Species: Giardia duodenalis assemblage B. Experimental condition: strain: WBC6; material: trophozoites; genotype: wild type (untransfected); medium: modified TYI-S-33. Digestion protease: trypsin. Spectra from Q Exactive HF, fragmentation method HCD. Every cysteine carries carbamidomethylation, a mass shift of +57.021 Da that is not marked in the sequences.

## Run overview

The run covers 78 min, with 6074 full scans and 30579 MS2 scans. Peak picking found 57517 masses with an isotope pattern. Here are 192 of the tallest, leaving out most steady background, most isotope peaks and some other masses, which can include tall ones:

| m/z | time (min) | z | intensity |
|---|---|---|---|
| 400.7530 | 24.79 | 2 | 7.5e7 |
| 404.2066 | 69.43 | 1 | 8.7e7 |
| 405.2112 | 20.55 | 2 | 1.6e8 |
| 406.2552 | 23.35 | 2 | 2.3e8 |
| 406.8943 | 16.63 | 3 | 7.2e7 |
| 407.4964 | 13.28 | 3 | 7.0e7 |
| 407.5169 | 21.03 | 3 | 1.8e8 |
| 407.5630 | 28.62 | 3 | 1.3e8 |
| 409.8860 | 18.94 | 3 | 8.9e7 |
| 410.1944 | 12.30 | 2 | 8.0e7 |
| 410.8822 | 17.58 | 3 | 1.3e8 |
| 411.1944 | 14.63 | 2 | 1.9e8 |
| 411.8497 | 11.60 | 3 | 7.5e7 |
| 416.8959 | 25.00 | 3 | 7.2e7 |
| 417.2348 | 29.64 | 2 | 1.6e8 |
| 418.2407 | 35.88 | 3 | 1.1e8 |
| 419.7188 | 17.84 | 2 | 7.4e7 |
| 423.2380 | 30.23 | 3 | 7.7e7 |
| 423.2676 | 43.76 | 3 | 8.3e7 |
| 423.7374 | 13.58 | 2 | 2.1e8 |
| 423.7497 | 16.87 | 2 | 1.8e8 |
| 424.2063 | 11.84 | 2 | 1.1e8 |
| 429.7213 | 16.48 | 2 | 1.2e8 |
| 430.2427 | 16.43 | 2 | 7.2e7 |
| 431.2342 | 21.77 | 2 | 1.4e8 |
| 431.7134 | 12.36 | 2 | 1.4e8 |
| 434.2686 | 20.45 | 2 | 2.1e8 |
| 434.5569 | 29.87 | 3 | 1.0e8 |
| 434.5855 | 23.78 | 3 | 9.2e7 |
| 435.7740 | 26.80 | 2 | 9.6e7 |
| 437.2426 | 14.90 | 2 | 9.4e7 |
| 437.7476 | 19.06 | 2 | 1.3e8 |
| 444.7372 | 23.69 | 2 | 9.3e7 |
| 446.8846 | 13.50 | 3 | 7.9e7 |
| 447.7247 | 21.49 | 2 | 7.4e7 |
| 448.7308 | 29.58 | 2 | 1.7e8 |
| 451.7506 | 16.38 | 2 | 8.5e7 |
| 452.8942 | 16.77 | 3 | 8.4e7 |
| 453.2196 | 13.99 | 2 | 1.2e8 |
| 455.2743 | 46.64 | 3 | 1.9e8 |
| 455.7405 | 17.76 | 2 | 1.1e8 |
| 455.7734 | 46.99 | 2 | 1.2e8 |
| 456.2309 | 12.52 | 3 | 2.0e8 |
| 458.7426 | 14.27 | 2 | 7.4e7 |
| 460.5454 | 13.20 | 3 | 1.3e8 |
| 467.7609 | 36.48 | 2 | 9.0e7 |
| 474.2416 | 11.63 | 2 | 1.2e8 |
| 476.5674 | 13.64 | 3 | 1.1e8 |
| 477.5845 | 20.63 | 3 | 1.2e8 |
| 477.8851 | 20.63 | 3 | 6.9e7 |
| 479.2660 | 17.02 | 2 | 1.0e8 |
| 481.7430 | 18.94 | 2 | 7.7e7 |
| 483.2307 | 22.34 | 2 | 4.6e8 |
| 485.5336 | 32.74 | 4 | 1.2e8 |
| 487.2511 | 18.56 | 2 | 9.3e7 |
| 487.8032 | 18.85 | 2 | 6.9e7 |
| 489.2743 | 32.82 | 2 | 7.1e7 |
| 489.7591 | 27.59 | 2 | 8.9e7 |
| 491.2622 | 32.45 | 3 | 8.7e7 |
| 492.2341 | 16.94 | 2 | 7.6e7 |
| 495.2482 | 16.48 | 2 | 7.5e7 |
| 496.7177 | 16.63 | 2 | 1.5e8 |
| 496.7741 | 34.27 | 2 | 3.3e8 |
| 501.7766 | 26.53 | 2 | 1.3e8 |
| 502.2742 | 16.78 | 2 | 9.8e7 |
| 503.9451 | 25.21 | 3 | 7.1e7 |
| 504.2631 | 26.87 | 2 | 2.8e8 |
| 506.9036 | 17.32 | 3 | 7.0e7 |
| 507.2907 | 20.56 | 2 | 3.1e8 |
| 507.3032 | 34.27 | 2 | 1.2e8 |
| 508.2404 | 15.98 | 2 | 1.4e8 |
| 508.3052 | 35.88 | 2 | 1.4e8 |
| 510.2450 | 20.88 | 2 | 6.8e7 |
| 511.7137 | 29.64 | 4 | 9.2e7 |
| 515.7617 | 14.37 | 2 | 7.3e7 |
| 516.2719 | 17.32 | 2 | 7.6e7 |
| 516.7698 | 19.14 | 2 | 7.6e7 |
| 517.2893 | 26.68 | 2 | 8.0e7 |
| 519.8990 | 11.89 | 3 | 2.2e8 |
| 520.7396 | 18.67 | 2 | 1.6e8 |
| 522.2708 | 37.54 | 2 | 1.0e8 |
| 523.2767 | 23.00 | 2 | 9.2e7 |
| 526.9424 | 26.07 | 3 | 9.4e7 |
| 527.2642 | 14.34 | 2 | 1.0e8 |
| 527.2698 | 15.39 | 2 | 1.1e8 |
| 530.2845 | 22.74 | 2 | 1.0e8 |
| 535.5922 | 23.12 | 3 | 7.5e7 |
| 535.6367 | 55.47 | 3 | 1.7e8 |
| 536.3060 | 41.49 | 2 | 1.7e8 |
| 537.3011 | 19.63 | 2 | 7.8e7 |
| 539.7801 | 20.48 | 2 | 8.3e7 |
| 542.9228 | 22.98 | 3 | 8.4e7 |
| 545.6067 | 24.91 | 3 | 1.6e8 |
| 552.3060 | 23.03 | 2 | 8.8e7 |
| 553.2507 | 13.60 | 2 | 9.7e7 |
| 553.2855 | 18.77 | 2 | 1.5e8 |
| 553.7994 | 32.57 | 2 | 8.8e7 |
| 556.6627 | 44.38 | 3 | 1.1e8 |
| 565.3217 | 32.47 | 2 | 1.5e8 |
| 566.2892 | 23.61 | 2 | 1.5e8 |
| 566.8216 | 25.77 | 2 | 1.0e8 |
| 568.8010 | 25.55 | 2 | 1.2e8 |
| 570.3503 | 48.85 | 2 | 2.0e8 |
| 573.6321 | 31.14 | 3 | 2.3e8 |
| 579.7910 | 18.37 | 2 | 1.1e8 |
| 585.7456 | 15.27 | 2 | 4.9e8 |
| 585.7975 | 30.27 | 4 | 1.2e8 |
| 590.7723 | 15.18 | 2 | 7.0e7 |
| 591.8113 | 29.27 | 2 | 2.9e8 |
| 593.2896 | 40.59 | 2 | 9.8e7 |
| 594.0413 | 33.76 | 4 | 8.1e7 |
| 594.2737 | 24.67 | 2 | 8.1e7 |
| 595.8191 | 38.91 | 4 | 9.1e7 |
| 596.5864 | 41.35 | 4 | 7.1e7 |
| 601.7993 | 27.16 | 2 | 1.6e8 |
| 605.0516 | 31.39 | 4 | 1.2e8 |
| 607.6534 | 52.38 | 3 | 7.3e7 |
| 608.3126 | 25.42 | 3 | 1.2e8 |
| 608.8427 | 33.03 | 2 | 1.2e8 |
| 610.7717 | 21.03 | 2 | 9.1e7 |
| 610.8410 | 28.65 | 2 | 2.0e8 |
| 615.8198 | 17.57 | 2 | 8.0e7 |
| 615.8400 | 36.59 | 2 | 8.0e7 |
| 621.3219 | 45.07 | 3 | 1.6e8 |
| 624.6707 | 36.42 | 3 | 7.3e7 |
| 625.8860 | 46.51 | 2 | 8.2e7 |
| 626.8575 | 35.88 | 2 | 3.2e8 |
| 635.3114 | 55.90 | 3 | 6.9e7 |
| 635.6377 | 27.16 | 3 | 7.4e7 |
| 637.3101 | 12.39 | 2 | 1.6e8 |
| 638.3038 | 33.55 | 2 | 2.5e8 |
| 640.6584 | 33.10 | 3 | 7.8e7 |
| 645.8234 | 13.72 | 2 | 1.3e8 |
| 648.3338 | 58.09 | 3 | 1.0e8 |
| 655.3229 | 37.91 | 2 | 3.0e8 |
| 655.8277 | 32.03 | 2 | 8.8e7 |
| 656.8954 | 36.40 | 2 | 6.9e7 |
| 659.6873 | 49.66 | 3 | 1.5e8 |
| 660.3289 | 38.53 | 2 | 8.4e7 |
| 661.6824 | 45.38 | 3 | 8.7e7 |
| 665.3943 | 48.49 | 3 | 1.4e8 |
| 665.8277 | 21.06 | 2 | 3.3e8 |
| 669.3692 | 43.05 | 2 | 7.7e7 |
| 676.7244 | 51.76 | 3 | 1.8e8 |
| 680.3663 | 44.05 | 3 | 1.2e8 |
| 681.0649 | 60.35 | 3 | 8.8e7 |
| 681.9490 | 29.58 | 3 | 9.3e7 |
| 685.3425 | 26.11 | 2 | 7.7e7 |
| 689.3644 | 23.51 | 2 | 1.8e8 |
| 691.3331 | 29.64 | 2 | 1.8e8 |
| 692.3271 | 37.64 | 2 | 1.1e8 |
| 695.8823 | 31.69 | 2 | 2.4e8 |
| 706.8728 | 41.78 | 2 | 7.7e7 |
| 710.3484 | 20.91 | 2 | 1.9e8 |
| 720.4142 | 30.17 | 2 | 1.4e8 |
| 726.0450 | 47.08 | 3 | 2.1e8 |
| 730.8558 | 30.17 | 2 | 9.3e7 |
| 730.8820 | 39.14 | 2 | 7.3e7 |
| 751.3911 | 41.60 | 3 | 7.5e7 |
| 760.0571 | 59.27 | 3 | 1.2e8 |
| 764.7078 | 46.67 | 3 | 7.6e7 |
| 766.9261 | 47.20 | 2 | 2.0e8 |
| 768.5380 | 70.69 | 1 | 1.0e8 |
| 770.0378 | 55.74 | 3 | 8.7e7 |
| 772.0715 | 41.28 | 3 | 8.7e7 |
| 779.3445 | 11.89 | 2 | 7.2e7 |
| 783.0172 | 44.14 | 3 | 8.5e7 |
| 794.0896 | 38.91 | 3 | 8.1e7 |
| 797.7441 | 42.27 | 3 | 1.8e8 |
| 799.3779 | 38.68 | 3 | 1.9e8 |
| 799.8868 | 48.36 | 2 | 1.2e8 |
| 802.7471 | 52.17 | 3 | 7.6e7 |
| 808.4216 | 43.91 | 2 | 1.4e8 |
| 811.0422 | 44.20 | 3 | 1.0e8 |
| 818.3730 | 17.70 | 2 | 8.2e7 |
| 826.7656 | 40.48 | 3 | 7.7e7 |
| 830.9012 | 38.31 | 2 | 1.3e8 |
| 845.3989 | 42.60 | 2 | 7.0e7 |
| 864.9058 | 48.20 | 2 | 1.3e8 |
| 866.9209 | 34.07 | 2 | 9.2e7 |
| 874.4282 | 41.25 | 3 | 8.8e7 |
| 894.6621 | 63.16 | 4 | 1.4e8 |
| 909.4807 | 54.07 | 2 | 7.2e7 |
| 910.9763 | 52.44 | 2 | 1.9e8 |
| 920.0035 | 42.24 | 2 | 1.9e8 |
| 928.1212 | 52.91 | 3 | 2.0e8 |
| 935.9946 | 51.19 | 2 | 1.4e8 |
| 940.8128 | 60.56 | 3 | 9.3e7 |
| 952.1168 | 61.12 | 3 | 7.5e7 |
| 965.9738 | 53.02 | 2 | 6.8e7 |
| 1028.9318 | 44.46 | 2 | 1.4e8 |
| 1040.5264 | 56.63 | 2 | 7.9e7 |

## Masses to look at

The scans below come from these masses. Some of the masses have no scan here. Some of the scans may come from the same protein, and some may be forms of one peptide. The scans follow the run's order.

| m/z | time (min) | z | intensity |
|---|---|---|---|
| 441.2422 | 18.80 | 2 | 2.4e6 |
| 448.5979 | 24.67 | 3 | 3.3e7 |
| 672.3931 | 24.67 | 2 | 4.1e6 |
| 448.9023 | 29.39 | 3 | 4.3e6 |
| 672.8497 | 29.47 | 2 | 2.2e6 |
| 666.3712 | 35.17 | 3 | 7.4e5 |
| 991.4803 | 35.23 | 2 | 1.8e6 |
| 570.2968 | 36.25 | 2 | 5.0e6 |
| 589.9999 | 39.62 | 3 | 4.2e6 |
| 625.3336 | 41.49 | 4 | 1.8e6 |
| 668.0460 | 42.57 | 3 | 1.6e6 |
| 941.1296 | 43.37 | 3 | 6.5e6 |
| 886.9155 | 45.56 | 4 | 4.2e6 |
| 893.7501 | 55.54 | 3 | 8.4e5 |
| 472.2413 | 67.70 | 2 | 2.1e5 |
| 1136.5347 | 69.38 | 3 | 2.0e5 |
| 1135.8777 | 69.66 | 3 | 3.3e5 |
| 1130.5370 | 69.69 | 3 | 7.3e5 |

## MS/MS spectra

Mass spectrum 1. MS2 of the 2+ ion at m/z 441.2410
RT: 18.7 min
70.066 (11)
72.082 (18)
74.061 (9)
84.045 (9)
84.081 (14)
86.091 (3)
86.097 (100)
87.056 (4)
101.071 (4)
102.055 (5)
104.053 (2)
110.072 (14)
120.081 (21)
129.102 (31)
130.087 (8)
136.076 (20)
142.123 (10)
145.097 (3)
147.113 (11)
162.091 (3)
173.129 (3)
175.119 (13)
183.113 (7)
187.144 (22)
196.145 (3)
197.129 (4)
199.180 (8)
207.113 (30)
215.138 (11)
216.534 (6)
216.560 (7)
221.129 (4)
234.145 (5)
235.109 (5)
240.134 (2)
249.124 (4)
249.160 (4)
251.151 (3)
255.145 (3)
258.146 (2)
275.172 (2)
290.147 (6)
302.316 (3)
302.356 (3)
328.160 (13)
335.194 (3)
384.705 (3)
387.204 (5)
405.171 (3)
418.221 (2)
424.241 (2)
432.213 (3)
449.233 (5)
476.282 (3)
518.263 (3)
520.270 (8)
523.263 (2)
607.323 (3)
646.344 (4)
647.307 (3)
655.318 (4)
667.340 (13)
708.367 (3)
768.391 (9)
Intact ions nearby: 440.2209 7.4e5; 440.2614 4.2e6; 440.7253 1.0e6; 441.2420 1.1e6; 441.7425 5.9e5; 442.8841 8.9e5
Annotated peaks:
y1 +K: 147.113
y2 +S: 234.145
y3 +T: 335.194
y4 +N: 449.233
y5 +A: 520.270
y6 +F: 667.340
y7 +T: 768.391
y7^2: 384.705
b2 +IT: 215.138
y1-H2O: 129.102
y1-NH3: 130.087
y4-NH3: 432.213
b2-H2O: 197.129
a2: 187.144
TF-CO internal: 221.129
TF internal: 249.124
Imm-T: 74.061
Imm-K-NH3: 84.081
Imm-L/I: 86.097
Imm-N: 87.056
Imm-F: 120.081
Plausible peptides:
#1 ITFANTSK: 99%

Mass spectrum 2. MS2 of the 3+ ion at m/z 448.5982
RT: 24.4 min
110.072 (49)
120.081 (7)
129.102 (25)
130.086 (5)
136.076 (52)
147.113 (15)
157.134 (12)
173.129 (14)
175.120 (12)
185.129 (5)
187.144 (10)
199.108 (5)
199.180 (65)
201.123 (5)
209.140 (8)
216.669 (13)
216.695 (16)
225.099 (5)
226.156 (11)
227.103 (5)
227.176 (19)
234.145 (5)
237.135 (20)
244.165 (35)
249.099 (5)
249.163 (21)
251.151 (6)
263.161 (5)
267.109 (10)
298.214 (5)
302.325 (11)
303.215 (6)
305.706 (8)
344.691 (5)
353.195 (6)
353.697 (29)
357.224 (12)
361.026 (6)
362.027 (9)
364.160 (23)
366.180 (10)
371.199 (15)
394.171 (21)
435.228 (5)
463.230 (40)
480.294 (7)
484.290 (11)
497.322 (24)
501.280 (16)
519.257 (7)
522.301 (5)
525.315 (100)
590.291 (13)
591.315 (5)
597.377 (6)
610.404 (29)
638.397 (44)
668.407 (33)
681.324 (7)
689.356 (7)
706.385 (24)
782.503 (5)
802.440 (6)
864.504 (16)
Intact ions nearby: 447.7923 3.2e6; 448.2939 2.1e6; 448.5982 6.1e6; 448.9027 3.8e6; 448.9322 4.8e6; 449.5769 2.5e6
Annotated peaks:
y1 +K: 147.113
y2 +P: 244.165
y4 +HV: 480.294
y6 +PE: 706.385
y6^2: 353.697
b2 +SL: 201.123
b3 +R: 357.224
b5 +PA: 525.315
b5^2: 263.161
b6 +L: 638.397
b9^2 +PEH: 501.280
y1-H2O: 129.102
y1-NH3: 130.086
y2-H2O: 226.156
y6-NH3: 689.356
y6-H2O^2: 344.691
y7-NH3: 802.440
a2: 173.129
a5: 497.322
a6: 610.404
PEH internal: 364.160
EHV internal: 366.180
PEHV internal: 463.230
Imm-H: 110.072
Plausible peptides:
#1 SLRPALPEHVPK: 99%

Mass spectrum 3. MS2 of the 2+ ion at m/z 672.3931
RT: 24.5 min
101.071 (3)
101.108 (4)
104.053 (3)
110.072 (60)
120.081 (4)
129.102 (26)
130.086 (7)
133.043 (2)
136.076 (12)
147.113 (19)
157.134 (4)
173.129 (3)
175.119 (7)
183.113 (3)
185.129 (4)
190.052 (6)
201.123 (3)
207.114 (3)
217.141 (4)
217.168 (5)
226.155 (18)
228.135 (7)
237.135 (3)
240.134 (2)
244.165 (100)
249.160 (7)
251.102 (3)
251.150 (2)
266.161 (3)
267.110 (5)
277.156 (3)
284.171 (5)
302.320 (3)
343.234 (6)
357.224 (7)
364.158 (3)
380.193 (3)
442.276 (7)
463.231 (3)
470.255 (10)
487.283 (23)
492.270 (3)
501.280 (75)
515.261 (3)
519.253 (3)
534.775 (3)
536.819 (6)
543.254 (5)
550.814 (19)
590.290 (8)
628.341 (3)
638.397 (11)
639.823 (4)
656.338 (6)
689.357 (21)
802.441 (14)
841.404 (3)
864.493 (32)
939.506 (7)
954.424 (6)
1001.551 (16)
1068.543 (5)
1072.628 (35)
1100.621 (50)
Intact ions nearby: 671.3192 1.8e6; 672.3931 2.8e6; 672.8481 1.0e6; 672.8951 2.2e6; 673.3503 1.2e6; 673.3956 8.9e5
Same neutral mass as scan 2, in a different charge state and at about the same time. Recurring here: scan 2's b2, b3, b6, b9^2, y1 and y2.
Annotated peaks:
y1 +K: 147.113
y2 +P: 244.165
y3 +V: 343.234
b2 +SL: 201.123
b3 +R: 357.224
b6 +PAL: 638.397
b8 +PE: 864.493
b9 +H: 1001.551
b9^2: 501.280
b10 +V: 1100.621
b10^2: 550.814
y1-H2O: 129.102
y1-NH3: 130.086
y2-H2O: 226.155
y6-NH3: 689.357
y7-NH3: 802.441
b2-H2O: 183.113
b9-H2O^2: 492.270
a2: 173.129
a10: 1072.628
AL-CO internal: 157.134
AL internal: 185.129
HV internal: 237.135
EH internal: 267.110
PEH internal: 364.158
PEHV internal: 463.231
Imm-K: 101.108
Imm-H: 110.072
Plausible peptides:
#1 SLRPALPEHVPK: 99%
Probably co-isolated: YLEHLVASQER [z=2] - y1 175.119, b2 277.156, y4 519.253, b4 543.254, y5 590.290, b5 656.338, y8 939.506, y9 1068.543

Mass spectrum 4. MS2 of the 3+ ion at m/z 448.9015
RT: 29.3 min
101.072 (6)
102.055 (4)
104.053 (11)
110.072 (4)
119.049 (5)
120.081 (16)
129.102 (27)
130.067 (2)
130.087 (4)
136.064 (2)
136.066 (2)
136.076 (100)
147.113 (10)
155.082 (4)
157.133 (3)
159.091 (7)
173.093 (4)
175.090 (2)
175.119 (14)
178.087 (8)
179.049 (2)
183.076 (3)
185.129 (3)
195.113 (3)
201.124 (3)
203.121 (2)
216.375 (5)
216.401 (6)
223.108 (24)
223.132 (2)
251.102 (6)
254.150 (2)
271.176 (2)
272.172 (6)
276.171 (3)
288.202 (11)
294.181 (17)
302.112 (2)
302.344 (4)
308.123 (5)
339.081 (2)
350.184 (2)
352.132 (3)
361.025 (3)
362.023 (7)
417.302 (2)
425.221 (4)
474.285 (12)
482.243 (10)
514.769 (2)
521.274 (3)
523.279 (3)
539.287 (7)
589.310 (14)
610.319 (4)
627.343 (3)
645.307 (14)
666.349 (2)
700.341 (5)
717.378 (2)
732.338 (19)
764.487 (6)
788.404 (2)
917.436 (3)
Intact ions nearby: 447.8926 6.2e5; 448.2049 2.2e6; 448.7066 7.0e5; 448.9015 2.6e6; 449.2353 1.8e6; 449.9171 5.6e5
Annotated peaks:
y1 +R: 175.119
y2 +L: 288.202
y3 +W: 474.285
y4 +D: 589.310
y5 +Q: 717.378
y6 +A: 788.404
y7 +E: 917.436
y8^2 +K: 523.279
y2-NH3: 271.176
y5-NH3: 700.341
y5-H2O^2: 350.184
y8-NH3^2: 514.769
b2-H2O: 183.076
b5-H2O: 539.287
b6-H2O: 610.319
a1: 102.055
a2: 173.093
Imm-Q: 101.072
Imm-W: 159.091
Plausible peptides:
#1 EAVKEAQDWLR: 99%
Probably co-isolated: YSYGMFK [z=2] - y1 147.113, b2 251.102, y2 294.181, y3 425.221, y4 482.243, y5 645.307, y6 732.338

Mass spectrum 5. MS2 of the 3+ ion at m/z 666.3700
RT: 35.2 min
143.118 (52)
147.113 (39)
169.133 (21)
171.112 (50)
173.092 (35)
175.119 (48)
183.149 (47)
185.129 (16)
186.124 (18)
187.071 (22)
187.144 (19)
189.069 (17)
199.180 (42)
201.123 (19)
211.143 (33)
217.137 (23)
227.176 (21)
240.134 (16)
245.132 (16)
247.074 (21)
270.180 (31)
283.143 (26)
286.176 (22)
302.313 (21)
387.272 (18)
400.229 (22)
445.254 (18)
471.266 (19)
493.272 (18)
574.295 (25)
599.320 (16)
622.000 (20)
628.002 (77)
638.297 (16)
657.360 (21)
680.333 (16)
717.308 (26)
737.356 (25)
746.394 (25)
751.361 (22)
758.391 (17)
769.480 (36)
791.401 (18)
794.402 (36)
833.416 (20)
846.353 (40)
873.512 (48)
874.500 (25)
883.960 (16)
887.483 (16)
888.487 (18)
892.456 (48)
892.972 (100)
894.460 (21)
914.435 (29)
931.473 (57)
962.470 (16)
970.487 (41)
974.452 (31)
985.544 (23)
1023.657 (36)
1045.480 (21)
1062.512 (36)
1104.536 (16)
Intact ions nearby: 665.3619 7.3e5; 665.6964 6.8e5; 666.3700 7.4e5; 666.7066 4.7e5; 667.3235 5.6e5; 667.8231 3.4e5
Annotated peaks:
y1 +K: 147.113
y10: 1023.657
b7: 717.308
b8 +E: 846.353
b9 +K: 974.452
Plausible peptides:
#1 RDASTGEEKPLAIVLVGNK: 60%
#2 something else: 40%

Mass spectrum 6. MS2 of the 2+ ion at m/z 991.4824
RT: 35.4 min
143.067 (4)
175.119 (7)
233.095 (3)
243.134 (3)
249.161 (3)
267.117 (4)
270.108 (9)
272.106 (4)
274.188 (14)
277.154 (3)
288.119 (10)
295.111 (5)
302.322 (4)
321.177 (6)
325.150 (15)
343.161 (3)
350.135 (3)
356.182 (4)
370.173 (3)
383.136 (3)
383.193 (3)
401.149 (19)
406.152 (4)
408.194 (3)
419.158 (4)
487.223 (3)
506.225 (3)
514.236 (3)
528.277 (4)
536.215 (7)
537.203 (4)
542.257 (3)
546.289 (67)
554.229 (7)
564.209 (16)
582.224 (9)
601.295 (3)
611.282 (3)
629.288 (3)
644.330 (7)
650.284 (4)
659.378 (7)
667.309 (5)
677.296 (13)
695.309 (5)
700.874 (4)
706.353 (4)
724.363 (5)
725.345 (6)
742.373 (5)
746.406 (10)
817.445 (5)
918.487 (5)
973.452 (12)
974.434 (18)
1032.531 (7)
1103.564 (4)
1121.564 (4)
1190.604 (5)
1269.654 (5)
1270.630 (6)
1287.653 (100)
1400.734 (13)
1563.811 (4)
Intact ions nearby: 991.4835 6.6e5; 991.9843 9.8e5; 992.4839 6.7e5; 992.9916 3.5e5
Annotated peaks:
y3 +SSK: 321.177
y5 +PQ: 546.289
y6 +L: 659.378
y7 +S: 746.406
y8 +A: 817.445
y9 +T: 918.487
y10 +N: 1032.531
y11 +A: 1103.564
y12 +S: 1190.604
y13 +P: 1287.653
y13^2: 644.330
y14 +L: 1400.734
y14^2: 700.874
y15 +Y: 1563.811
b3 +EGT: 288.119
b4 +M: 419.158
b5 +Y: 582.224
b6 +L: 695.309
y5-H2O: 528.277
y13-H2O: 1269.654
y13-NH3: 1270.630
b3-H2O: 270.108
b4-H2O: 401.149
b5-H2O: 564.209
b6-H2O: 677.296
a5: 554.229
a6: 667.309
TM internal: 233.095
YL-CO internal: 249.161
MY-CO internal: 267.117
YL internal: 277.154
MY internal: 295.111
PSAN internal: 370.173
MYL internal: 408.194
PSANTA internal: 542.257
Plausible peptides:
#1 EGTMYLPSANTASLPQSSK: 99%

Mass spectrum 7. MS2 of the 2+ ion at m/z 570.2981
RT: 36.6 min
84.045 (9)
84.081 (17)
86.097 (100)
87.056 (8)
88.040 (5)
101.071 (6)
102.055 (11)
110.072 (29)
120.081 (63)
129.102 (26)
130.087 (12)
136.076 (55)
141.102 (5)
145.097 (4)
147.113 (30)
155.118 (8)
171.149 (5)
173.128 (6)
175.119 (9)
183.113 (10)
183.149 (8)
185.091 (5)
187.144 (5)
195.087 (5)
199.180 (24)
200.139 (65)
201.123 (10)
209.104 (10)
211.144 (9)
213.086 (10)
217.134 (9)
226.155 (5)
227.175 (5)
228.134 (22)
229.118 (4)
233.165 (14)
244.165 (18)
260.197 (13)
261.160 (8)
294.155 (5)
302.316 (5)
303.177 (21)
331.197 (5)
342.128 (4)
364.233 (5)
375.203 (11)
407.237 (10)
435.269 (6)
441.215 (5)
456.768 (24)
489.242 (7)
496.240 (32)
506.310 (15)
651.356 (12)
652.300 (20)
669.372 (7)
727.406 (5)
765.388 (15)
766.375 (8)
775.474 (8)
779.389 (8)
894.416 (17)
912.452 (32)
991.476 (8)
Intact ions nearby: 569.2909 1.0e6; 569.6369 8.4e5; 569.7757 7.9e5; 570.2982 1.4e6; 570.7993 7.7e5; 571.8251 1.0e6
Annotated peaks: none made
Plausible peptides: unidentified

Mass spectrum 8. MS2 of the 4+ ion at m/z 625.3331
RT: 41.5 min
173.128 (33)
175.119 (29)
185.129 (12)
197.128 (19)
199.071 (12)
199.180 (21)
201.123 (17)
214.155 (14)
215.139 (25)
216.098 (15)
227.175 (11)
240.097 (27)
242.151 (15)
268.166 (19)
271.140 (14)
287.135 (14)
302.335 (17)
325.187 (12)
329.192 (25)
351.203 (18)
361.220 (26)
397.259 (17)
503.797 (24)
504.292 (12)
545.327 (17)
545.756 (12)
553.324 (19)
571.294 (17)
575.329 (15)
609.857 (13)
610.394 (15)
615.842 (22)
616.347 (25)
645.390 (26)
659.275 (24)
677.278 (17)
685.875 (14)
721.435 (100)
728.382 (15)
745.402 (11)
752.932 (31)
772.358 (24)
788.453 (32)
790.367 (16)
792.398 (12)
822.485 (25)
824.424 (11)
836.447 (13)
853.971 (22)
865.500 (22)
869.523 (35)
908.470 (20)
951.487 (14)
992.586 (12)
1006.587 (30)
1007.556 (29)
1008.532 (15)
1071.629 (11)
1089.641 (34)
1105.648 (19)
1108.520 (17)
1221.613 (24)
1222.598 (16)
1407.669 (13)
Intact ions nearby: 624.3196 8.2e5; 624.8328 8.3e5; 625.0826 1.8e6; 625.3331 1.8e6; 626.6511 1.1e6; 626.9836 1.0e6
Annotated peaks:
y3 +HLK: 397.259
y6 +PVQ: 721.435
y6^2: 361.220
y7 +T: 822.485
y9 +GL: 992.586
y10 +P: 1089.641
y10^2: 545.327
b10: 1108.520
b11 +L: 1221.613
b12 +W: 1407.669
y10-H2O: 1071.629
b10-H2O^2: 545.756
PGL internal: 268.166
PVQ internal: 325.187
PVQHL internal: 575.329
Plausible peptides:
#1 IGVCPQHNTTLWPGLTPVQHLK via the M+2 peak: 65%
#2 IGVCPQHN[+0.9840]TTLWPGLTPVQHLK via the M+1 peak: 20%
#3 QQGSEFLMASQAIVHGTTPKPIR via the M+2 peak: 10%
Source protein: ABC transporter family protein (QR46_0881, A0A132NYD6)

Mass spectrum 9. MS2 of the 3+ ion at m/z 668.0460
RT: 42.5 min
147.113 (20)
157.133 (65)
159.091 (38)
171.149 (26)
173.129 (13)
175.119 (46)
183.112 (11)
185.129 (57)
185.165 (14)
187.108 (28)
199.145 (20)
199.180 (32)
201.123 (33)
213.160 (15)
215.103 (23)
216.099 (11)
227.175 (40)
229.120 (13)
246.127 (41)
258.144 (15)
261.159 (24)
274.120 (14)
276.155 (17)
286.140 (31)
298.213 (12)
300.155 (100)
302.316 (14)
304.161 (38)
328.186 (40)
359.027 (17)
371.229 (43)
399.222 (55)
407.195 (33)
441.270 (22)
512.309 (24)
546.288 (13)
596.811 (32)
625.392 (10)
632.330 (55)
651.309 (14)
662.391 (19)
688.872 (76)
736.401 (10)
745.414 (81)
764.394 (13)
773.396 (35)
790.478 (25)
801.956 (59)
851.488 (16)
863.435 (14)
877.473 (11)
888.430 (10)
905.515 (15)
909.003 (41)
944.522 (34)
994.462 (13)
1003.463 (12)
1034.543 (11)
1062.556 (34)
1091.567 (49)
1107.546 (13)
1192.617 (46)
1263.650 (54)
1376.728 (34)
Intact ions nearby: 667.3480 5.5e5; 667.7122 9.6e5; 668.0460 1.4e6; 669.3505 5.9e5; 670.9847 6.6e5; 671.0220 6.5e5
Annotated peaks:
y1 +R: 175.119
y7: 790.478
y9 +ED: 1034.543
y10 +G: 1091.567
y10^2: 546.288
y11 +T: 1192.617
y11^2: 596.811
y12 +A: 1263.650
y12^2: 632.330
y13 +L: 1376.728
y13^2: 688.872
y14^2 +I: 745.414
y15^2 +I: 801.956
y16^2 +V: 851.488
y17^2 +D: 909.003
y18^2 +A: 944.522
b2 +IA: 185.129
b3 +D: 300.155
b4 +V: 399.222
b5 +I: 512.309
b6 +I: 625.392
a2: 157.133
a4: 371.229
VI-CO internal: 185.165
DV-CO internal: 187.108
II-CO internal: 199.180
VI internal: 213.160
DV internal: 215.103
II internal: 227.175
ADV internal: 286.140
ILA internal: 298.213
DVI internal: 328.186
DVII internal: 441.270
Plausible peptides:
#1 IADVIILATGEDKTTALTR via the M+1 peak: 99%

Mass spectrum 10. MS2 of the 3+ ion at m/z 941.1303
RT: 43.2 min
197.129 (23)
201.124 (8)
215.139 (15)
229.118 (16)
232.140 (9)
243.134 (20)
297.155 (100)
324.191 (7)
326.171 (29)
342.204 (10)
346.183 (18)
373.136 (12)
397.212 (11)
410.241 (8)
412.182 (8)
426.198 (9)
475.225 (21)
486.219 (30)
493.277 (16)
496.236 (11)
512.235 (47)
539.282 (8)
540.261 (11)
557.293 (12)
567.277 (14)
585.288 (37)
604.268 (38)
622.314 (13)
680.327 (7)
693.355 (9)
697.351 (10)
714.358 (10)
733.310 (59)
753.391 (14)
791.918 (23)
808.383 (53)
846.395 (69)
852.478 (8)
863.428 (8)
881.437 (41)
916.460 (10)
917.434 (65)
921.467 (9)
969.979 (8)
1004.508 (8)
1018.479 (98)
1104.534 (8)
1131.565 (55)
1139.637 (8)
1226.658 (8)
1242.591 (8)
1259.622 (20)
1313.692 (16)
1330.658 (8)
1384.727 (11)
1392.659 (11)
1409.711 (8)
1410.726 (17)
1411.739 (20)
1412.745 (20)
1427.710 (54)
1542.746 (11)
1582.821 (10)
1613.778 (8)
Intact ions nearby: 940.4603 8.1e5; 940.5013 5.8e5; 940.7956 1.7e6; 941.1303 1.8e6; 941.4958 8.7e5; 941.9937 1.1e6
Annotated peaks:
y2 +GR: 232.140
y3 +N: 346.183
y4 +E: 475.225
y5 +E: 604.268
y6 +E: 733.310
y7 +L: 846.395
y8 +A: 917.434
y9 +T: 1018.479
y10 +L: 1131.565
y11 +Q: 1259.622
y12 +A: 1330.658
y13 +P: 1427.710
y13^2: 714.358
y14 +D: 1542.746
y15 +A: 1613.778
y18^2 +PVE: 969.979
b2 +EL: 243.134
b3 +V: 342.204
b6 +DGA: 585.288
b9 +PAQ: 881.437
b14: 1392.659
y11-NH3: 1242.591
y13-H2O: 1409.711
b3-H2O: 324.191
b5-H2O: 496.236
b6-H2O: 567.277
b9-H2O: 863.428
a2: 215.139
a6: 557.293
PV internal: 197.129
VE-CO internal: 201.124
VE internal: 229.118
PAQ internal: 297.155
PVE internal: 326.171
EEN internal: 373.136
PAQL internal: 410.241
DPAQ internal: 412.182
PAQPV internal: 493.277
PVEAD internal: 512.235
y13-H2O+i: 1410.726
y13-H2O+2i: 1411.739
y13-H2O+3i: 1412.745
Plausible peptides:
#1 ELVDGAPAQPVEADPAQLTALEEENGR via the M+2 peak: 99%

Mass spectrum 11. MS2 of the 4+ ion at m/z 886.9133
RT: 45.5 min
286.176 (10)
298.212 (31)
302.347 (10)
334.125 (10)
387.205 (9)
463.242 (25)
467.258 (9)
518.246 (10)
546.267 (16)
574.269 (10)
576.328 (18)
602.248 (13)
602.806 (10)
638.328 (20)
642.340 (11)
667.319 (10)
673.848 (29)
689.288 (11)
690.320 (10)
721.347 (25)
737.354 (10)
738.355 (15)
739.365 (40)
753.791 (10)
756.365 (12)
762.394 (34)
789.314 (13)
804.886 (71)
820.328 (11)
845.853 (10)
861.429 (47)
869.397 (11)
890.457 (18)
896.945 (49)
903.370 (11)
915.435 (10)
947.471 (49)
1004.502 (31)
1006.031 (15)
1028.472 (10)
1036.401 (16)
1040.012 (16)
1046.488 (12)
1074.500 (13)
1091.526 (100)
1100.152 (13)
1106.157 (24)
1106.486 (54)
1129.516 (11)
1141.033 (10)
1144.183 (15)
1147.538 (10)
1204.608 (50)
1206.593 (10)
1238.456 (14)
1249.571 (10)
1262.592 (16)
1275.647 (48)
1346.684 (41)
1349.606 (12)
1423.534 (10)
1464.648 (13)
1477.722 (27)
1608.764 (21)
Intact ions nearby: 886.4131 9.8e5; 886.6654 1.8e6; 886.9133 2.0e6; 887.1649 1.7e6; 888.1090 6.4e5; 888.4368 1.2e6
Annotated peaks:
y3 +CKR: 463.242
y4 +I: 576.328
y6 +GE: 762.394
y7 +Q: 890.457
y8 +N: 1004.502
y9 +S: 1091.526
y9^2: 546.267
y10 +L: 1204.608
y10^2: 602.806
y11 +A: 1275.647
y11^2: 638.328
y12 +A: 1346.684
y12^2: 673.848
y13 +M: 1477.722
y13^2: 739.365
y14 +M: 1608.764
y14^2: 804.886
y15^2 +I: 861.429
y16^2 +A: 896.945
y17^2 +T: 947.471
y19^2 +GQ: 1040.012
y21^2 +SD: 1141.033
y30^3: 1106.157
b3 +ILA: 298.212
b9: 1046.488
b10 +T: 1147.538
b10^2: 574.269
b12 +DS: 1349.606
y9-NH3: 1074.500
TAI internal: 286.176
MMA internal: 334.125
MAAL internal: 387.205
y30^3+i: 1106.486
Plausible peptides:
#1 ILAYTEHSMTDSDGQTAIMMAALSNQGEICKR via the M+2 peak: 95%

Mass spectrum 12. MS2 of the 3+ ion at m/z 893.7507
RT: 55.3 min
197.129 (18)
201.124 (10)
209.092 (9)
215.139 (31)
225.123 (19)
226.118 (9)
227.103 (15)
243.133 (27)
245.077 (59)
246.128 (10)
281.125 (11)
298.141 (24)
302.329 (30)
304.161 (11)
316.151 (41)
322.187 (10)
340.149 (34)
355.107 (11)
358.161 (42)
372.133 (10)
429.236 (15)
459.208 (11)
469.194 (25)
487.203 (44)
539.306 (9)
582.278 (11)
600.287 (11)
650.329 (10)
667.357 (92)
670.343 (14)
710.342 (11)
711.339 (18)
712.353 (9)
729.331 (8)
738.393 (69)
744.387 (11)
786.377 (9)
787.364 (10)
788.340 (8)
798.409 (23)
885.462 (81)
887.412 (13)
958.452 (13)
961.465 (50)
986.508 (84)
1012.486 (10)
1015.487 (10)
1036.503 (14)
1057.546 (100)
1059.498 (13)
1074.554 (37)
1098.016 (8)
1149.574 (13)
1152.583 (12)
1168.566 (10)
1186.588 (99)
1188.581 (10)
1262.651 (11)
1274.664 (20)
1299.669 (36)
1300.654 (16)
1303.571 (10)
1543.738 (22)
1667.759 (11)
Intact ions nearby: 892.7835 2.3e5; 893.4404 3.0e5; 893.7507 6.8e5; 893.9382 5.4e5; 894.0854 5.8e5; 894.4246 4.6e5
Annotated peaks:
y4: 539.306
y5 +M: 670.343
y6 +Q: 798.409
y7 +Y: 961.465
y8 +L: 1074.554
y10 +SI: 1274.664
y13 +DDY: 1667.759
y18^2: 1098.016
b3 +NPC: 372.133
b3-NH3: 355.107
Plausible peptides:
#1 NPCIGNGWIDDYSILYQMNHIR: 90%
Source protein: ABC transporter family protein (QR46_0881, A0A132NYD6)

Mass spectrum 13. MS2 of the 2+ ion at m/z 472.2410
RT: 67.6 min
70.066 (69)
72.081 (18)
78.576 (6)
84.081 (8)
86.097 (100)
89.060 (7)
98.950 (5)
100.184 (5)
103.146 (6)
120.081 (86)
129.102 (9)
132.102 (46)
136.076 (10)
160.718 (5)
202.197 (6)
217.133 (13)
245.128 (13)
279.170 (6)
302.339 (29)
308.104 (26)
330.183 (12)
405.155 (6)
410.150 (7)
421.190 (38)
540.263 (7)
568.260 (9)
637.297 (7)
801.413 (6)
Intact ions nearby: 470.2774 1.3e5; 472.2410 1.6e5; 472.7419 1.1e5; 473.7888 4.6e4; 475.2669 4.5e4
Annotated peaks:
y1 +L: 132.102
y2 +F: 279.170
b2 +FC: 308.104
b3 +I: 421.190
b4 +F: 568.260
a4: 540.263
FP-CO internal: 217.133
FP internal: 245.128
Imm-P: 70.066
Imm-L/I: 86.097
Imm-F: 120.081
Plausible peptides:
#1 FCIFPFL: 99%

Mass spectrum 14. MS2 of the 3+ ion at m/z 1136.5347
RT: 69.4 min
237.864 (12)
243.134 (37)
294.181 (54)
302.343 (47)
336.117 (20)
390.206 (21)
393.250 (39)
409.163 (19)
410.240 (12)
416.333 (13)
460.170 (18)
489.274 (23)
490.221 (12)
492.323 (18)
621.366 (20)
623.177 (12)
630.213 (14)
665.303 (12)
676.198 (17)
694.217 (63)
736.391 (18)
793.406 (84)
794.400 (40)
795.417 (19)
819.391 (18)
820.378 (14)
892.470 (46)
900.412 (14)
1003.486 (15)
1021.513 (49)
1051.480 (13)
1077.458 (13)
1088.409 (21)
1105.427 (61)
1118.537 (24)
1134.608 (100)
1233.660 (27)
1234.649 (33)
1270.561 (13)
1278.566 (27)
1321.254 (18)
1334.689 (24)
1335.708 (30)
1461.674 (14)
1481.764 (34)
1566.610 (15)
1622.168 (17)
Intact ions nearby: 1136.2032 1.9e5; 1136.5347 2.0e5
Annotated peaks:
y2 +FK: 294.181
y3 +V: 393.250
y4 +V: 492.323
y5 +E: 621.366
y6 +D: 736.391
y7 +G: 793.406
y8 +V: 892.470
y9 +E: 1021.513
y10 +I: 1134.608
y11 +V: 1233.660
y13 +FT: 1481.764
b5: 623.177
b6 +A: 694.217
b10: 1105.427
b6-H2O: 676.198
b10-NH3: 1088.409
EI internal: 243.134
NESE internal: 460.170
Plausible peptides:
#1 AM[+15.9949]ECDAPNTVFVNESEIFTVIEVGDEVVFK via the M+3 peak: 50%
#2 AM[+15.9949]ECDAPNTVFVN[+0.9840]ESEIFTVIEVGDEVVFK via the M+2 peak: 30%
#3 AM[+15.9949]ECDAPN[+0.9840]TVFVNESEIFTVIEVGDEVVFK via the M+2 peak: 5%

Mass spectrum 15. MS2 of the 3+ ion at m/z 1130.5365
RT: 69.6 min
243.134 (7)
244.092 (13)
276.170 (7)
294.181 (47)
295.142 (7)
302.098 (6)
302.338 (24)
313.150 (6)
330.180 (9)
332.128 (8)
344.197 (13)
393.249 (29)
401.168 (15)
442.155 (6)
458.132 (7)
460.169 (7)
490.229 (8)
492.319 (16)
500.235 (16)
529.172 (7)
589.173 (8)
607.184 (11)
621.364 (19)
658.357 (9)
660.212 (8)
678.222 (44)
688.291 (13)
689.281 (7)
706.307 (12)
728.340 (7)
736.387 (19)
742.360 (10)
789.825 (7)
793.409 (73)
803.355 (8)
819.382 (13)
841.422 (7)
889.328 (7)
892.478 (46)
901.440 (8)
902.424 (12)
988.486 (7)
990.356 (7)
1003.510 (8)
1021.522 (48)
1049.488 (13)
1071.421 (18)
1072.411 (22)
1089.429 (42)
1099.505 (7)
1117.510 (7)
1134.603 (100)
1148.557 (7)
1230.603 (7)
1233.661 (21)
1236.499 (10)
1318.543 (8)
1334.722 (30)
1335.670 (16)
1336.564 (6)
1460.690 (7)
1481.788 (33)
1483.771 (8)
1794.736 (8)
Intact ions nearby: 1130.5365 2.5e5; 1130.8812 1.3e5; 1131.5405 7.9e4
Annotated peaks:
y2 +FK: 294.181
y3 +V: 393.249
y4 +V: 492.319
y5 +E: 621.364
y6 +D: 736.387
y7 +G: 793.409
y8 +V: 892.478
y9 +E: 1021.522
y10 +I: 1134.603
y11 +V: 1233.661
y12 +T: 1334.722
y13 +F: 1481.788
b3 +AME: 332.128
b5 +CD: 607.184
b6 +A: 678.222
b8 +PN: 889.328
b9 +T: 990.356
b10 +V: 1089.429
b11 +F: 1236.499
b16: 1794.736
y2-H2O: 276.170
y9-H2O: 1003.510
b5-H2O: 589.173
b6-H2O: 660.212
b10-H2O: 1071.421
b10-NH3: 1072.411
b12-NH3: 1318.543
EI internal: 243.134
NE internal: 244.092
PNT-H2O internal: 295.142
GDE internal: 302.098
PNT internal: 313.150
EVGD internal: 401.168
NESE internal: 460.169
FVNE internal: 490.229
PNTVFV internal: 658.357
Plausible peptides:
#1 AMECDAPNTVFVNESEIFTVIEVGDEVVFK via the M+1 peak: 98%

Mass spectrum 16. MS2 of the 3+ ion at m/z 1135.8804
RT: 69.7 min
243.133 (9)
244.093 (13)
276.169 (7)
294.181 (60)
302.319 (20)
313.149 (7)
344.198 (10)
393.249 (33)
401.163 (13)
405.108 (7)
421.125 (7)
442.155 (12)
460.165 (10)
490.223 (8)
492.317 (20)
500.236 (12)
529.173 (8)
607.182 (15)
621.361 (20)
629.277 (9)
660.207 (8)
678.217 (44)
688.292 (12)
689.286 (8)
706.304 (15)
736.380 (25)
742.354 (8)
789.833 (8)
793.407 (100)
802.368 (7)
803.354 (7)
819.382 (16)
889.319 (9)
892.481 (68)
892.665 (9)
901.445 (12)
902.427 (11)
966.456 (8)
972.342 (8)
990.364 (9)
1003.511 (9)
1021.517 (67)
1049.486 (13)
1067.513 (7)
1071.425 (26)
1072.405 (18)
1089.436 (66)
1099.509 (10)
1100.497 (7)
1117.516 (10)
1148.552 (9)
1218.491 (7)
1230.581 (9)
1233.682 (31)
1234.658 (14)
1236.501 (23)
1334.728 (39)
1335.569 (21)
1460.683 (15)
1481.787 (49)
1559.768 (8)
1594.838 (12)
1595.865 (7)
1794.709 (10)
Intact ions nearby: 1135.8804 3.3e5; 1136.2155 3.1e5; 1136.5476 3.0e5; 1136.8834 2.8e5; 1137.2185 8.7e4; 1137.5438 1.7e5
Annotated peaks:
y2 +FK: 294.181
y3 +V: 393.249
y4 +V: 492.317
y5 +E: 621.361
y6 +D: 736.380
y7 +G: 793.407
y8 +V: 892.481
y9 +E: 1021.517
y11 +VI: 1233.682
y12 +T: 1334.728
y13 +F: 1481.787
b5: 607.182
b6 +A: 678.217
y2-H2O: 276.169
y9-H2O: 1003.511
b6-H2O: 660.207
EI internal: 243.133
NE internal: 244.093
EVGD internal: 401.163
ECD internal: 405.108
NESE internal: 460.165
Plausible peptides:
#1 AMECDAP[+15.9949]NTVFVNESEIFTVIEVGDEVVFK via the M+1 peak: 80%
#2 AM[+15.9949]ECDAPNTVFVNESEIFTVIEVGDEVVFK via the M+1 peak: 5%

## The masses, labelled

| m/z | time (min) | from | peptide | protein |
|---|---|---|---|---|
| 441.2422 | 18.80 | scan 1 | ITFANTSK | - |
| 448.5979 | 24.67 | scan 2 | SLRPALPEHVPK | - |
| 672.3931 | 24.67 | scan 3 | SLRPALPEHVPK | - |
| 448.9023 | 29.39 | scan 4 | EAVKEAQDWLR | - |
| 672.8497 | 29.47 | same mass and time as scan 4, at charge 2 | EAVKEAQDWLR | - |
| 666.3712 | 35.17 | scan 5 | RDASTGEEKPLAIVLVGNK (uncertain) | - |
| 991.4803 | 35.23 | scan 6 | EGTMYLPSANTASLPQSSK | - |
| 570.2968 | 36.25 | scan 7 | unknown | - |
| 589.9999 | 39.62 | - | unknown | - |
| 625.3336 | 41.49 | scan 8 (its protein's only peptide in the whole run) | IGVCPQHNTTLWPGLTPVQHLK via the M+2 peak (uncertain) | ABC transporter family protein (A0A132NYD6) (rests on one peptide) |
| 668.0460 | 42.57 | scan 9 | IADVIILATGEDKTTALTR via the M+1 peak | - |
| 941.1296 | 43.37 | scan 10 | ELVDGAPAQPVEADPAQLTALEEENGR via the M+2 peak | - |
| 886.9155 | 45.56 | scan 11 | ILAYTEHSMTDSDGQTAIMMAALSNQGEICKR via the M+2 peak | - |
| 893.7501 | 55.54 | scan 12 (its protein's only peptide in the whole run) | NPCIGNGWIDDYSILYQMNHIR | ABC transporter family protein (A0A132NYD6) (rests on one peptide) |
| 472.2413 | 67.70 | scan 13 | FCIFPFL | - |
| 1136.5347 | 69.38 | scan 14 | AM[+15.9949]ECDAPNTVFVNESEIFTVIEVGDEVVFK via the M+3 peak (uncertain) | - |
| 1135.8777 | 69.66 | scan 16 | AMECDAP[+15.9949]NTVFVNESEIFTVIEVGDEVVFK via the M+1 peak (site uncertain) | - |
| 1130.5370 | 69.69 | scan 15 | AMECDAPNTVFVNESEIFTVIEVGDEVVFK via the M+1 peak | - |

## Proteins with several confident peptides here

- Scans 8 and 12: 2 peptides of ABC transporter family protein (QR46_0881, A0A132NYD6). These scans cover residues 757-778 and 781-802 of its 2257 residues.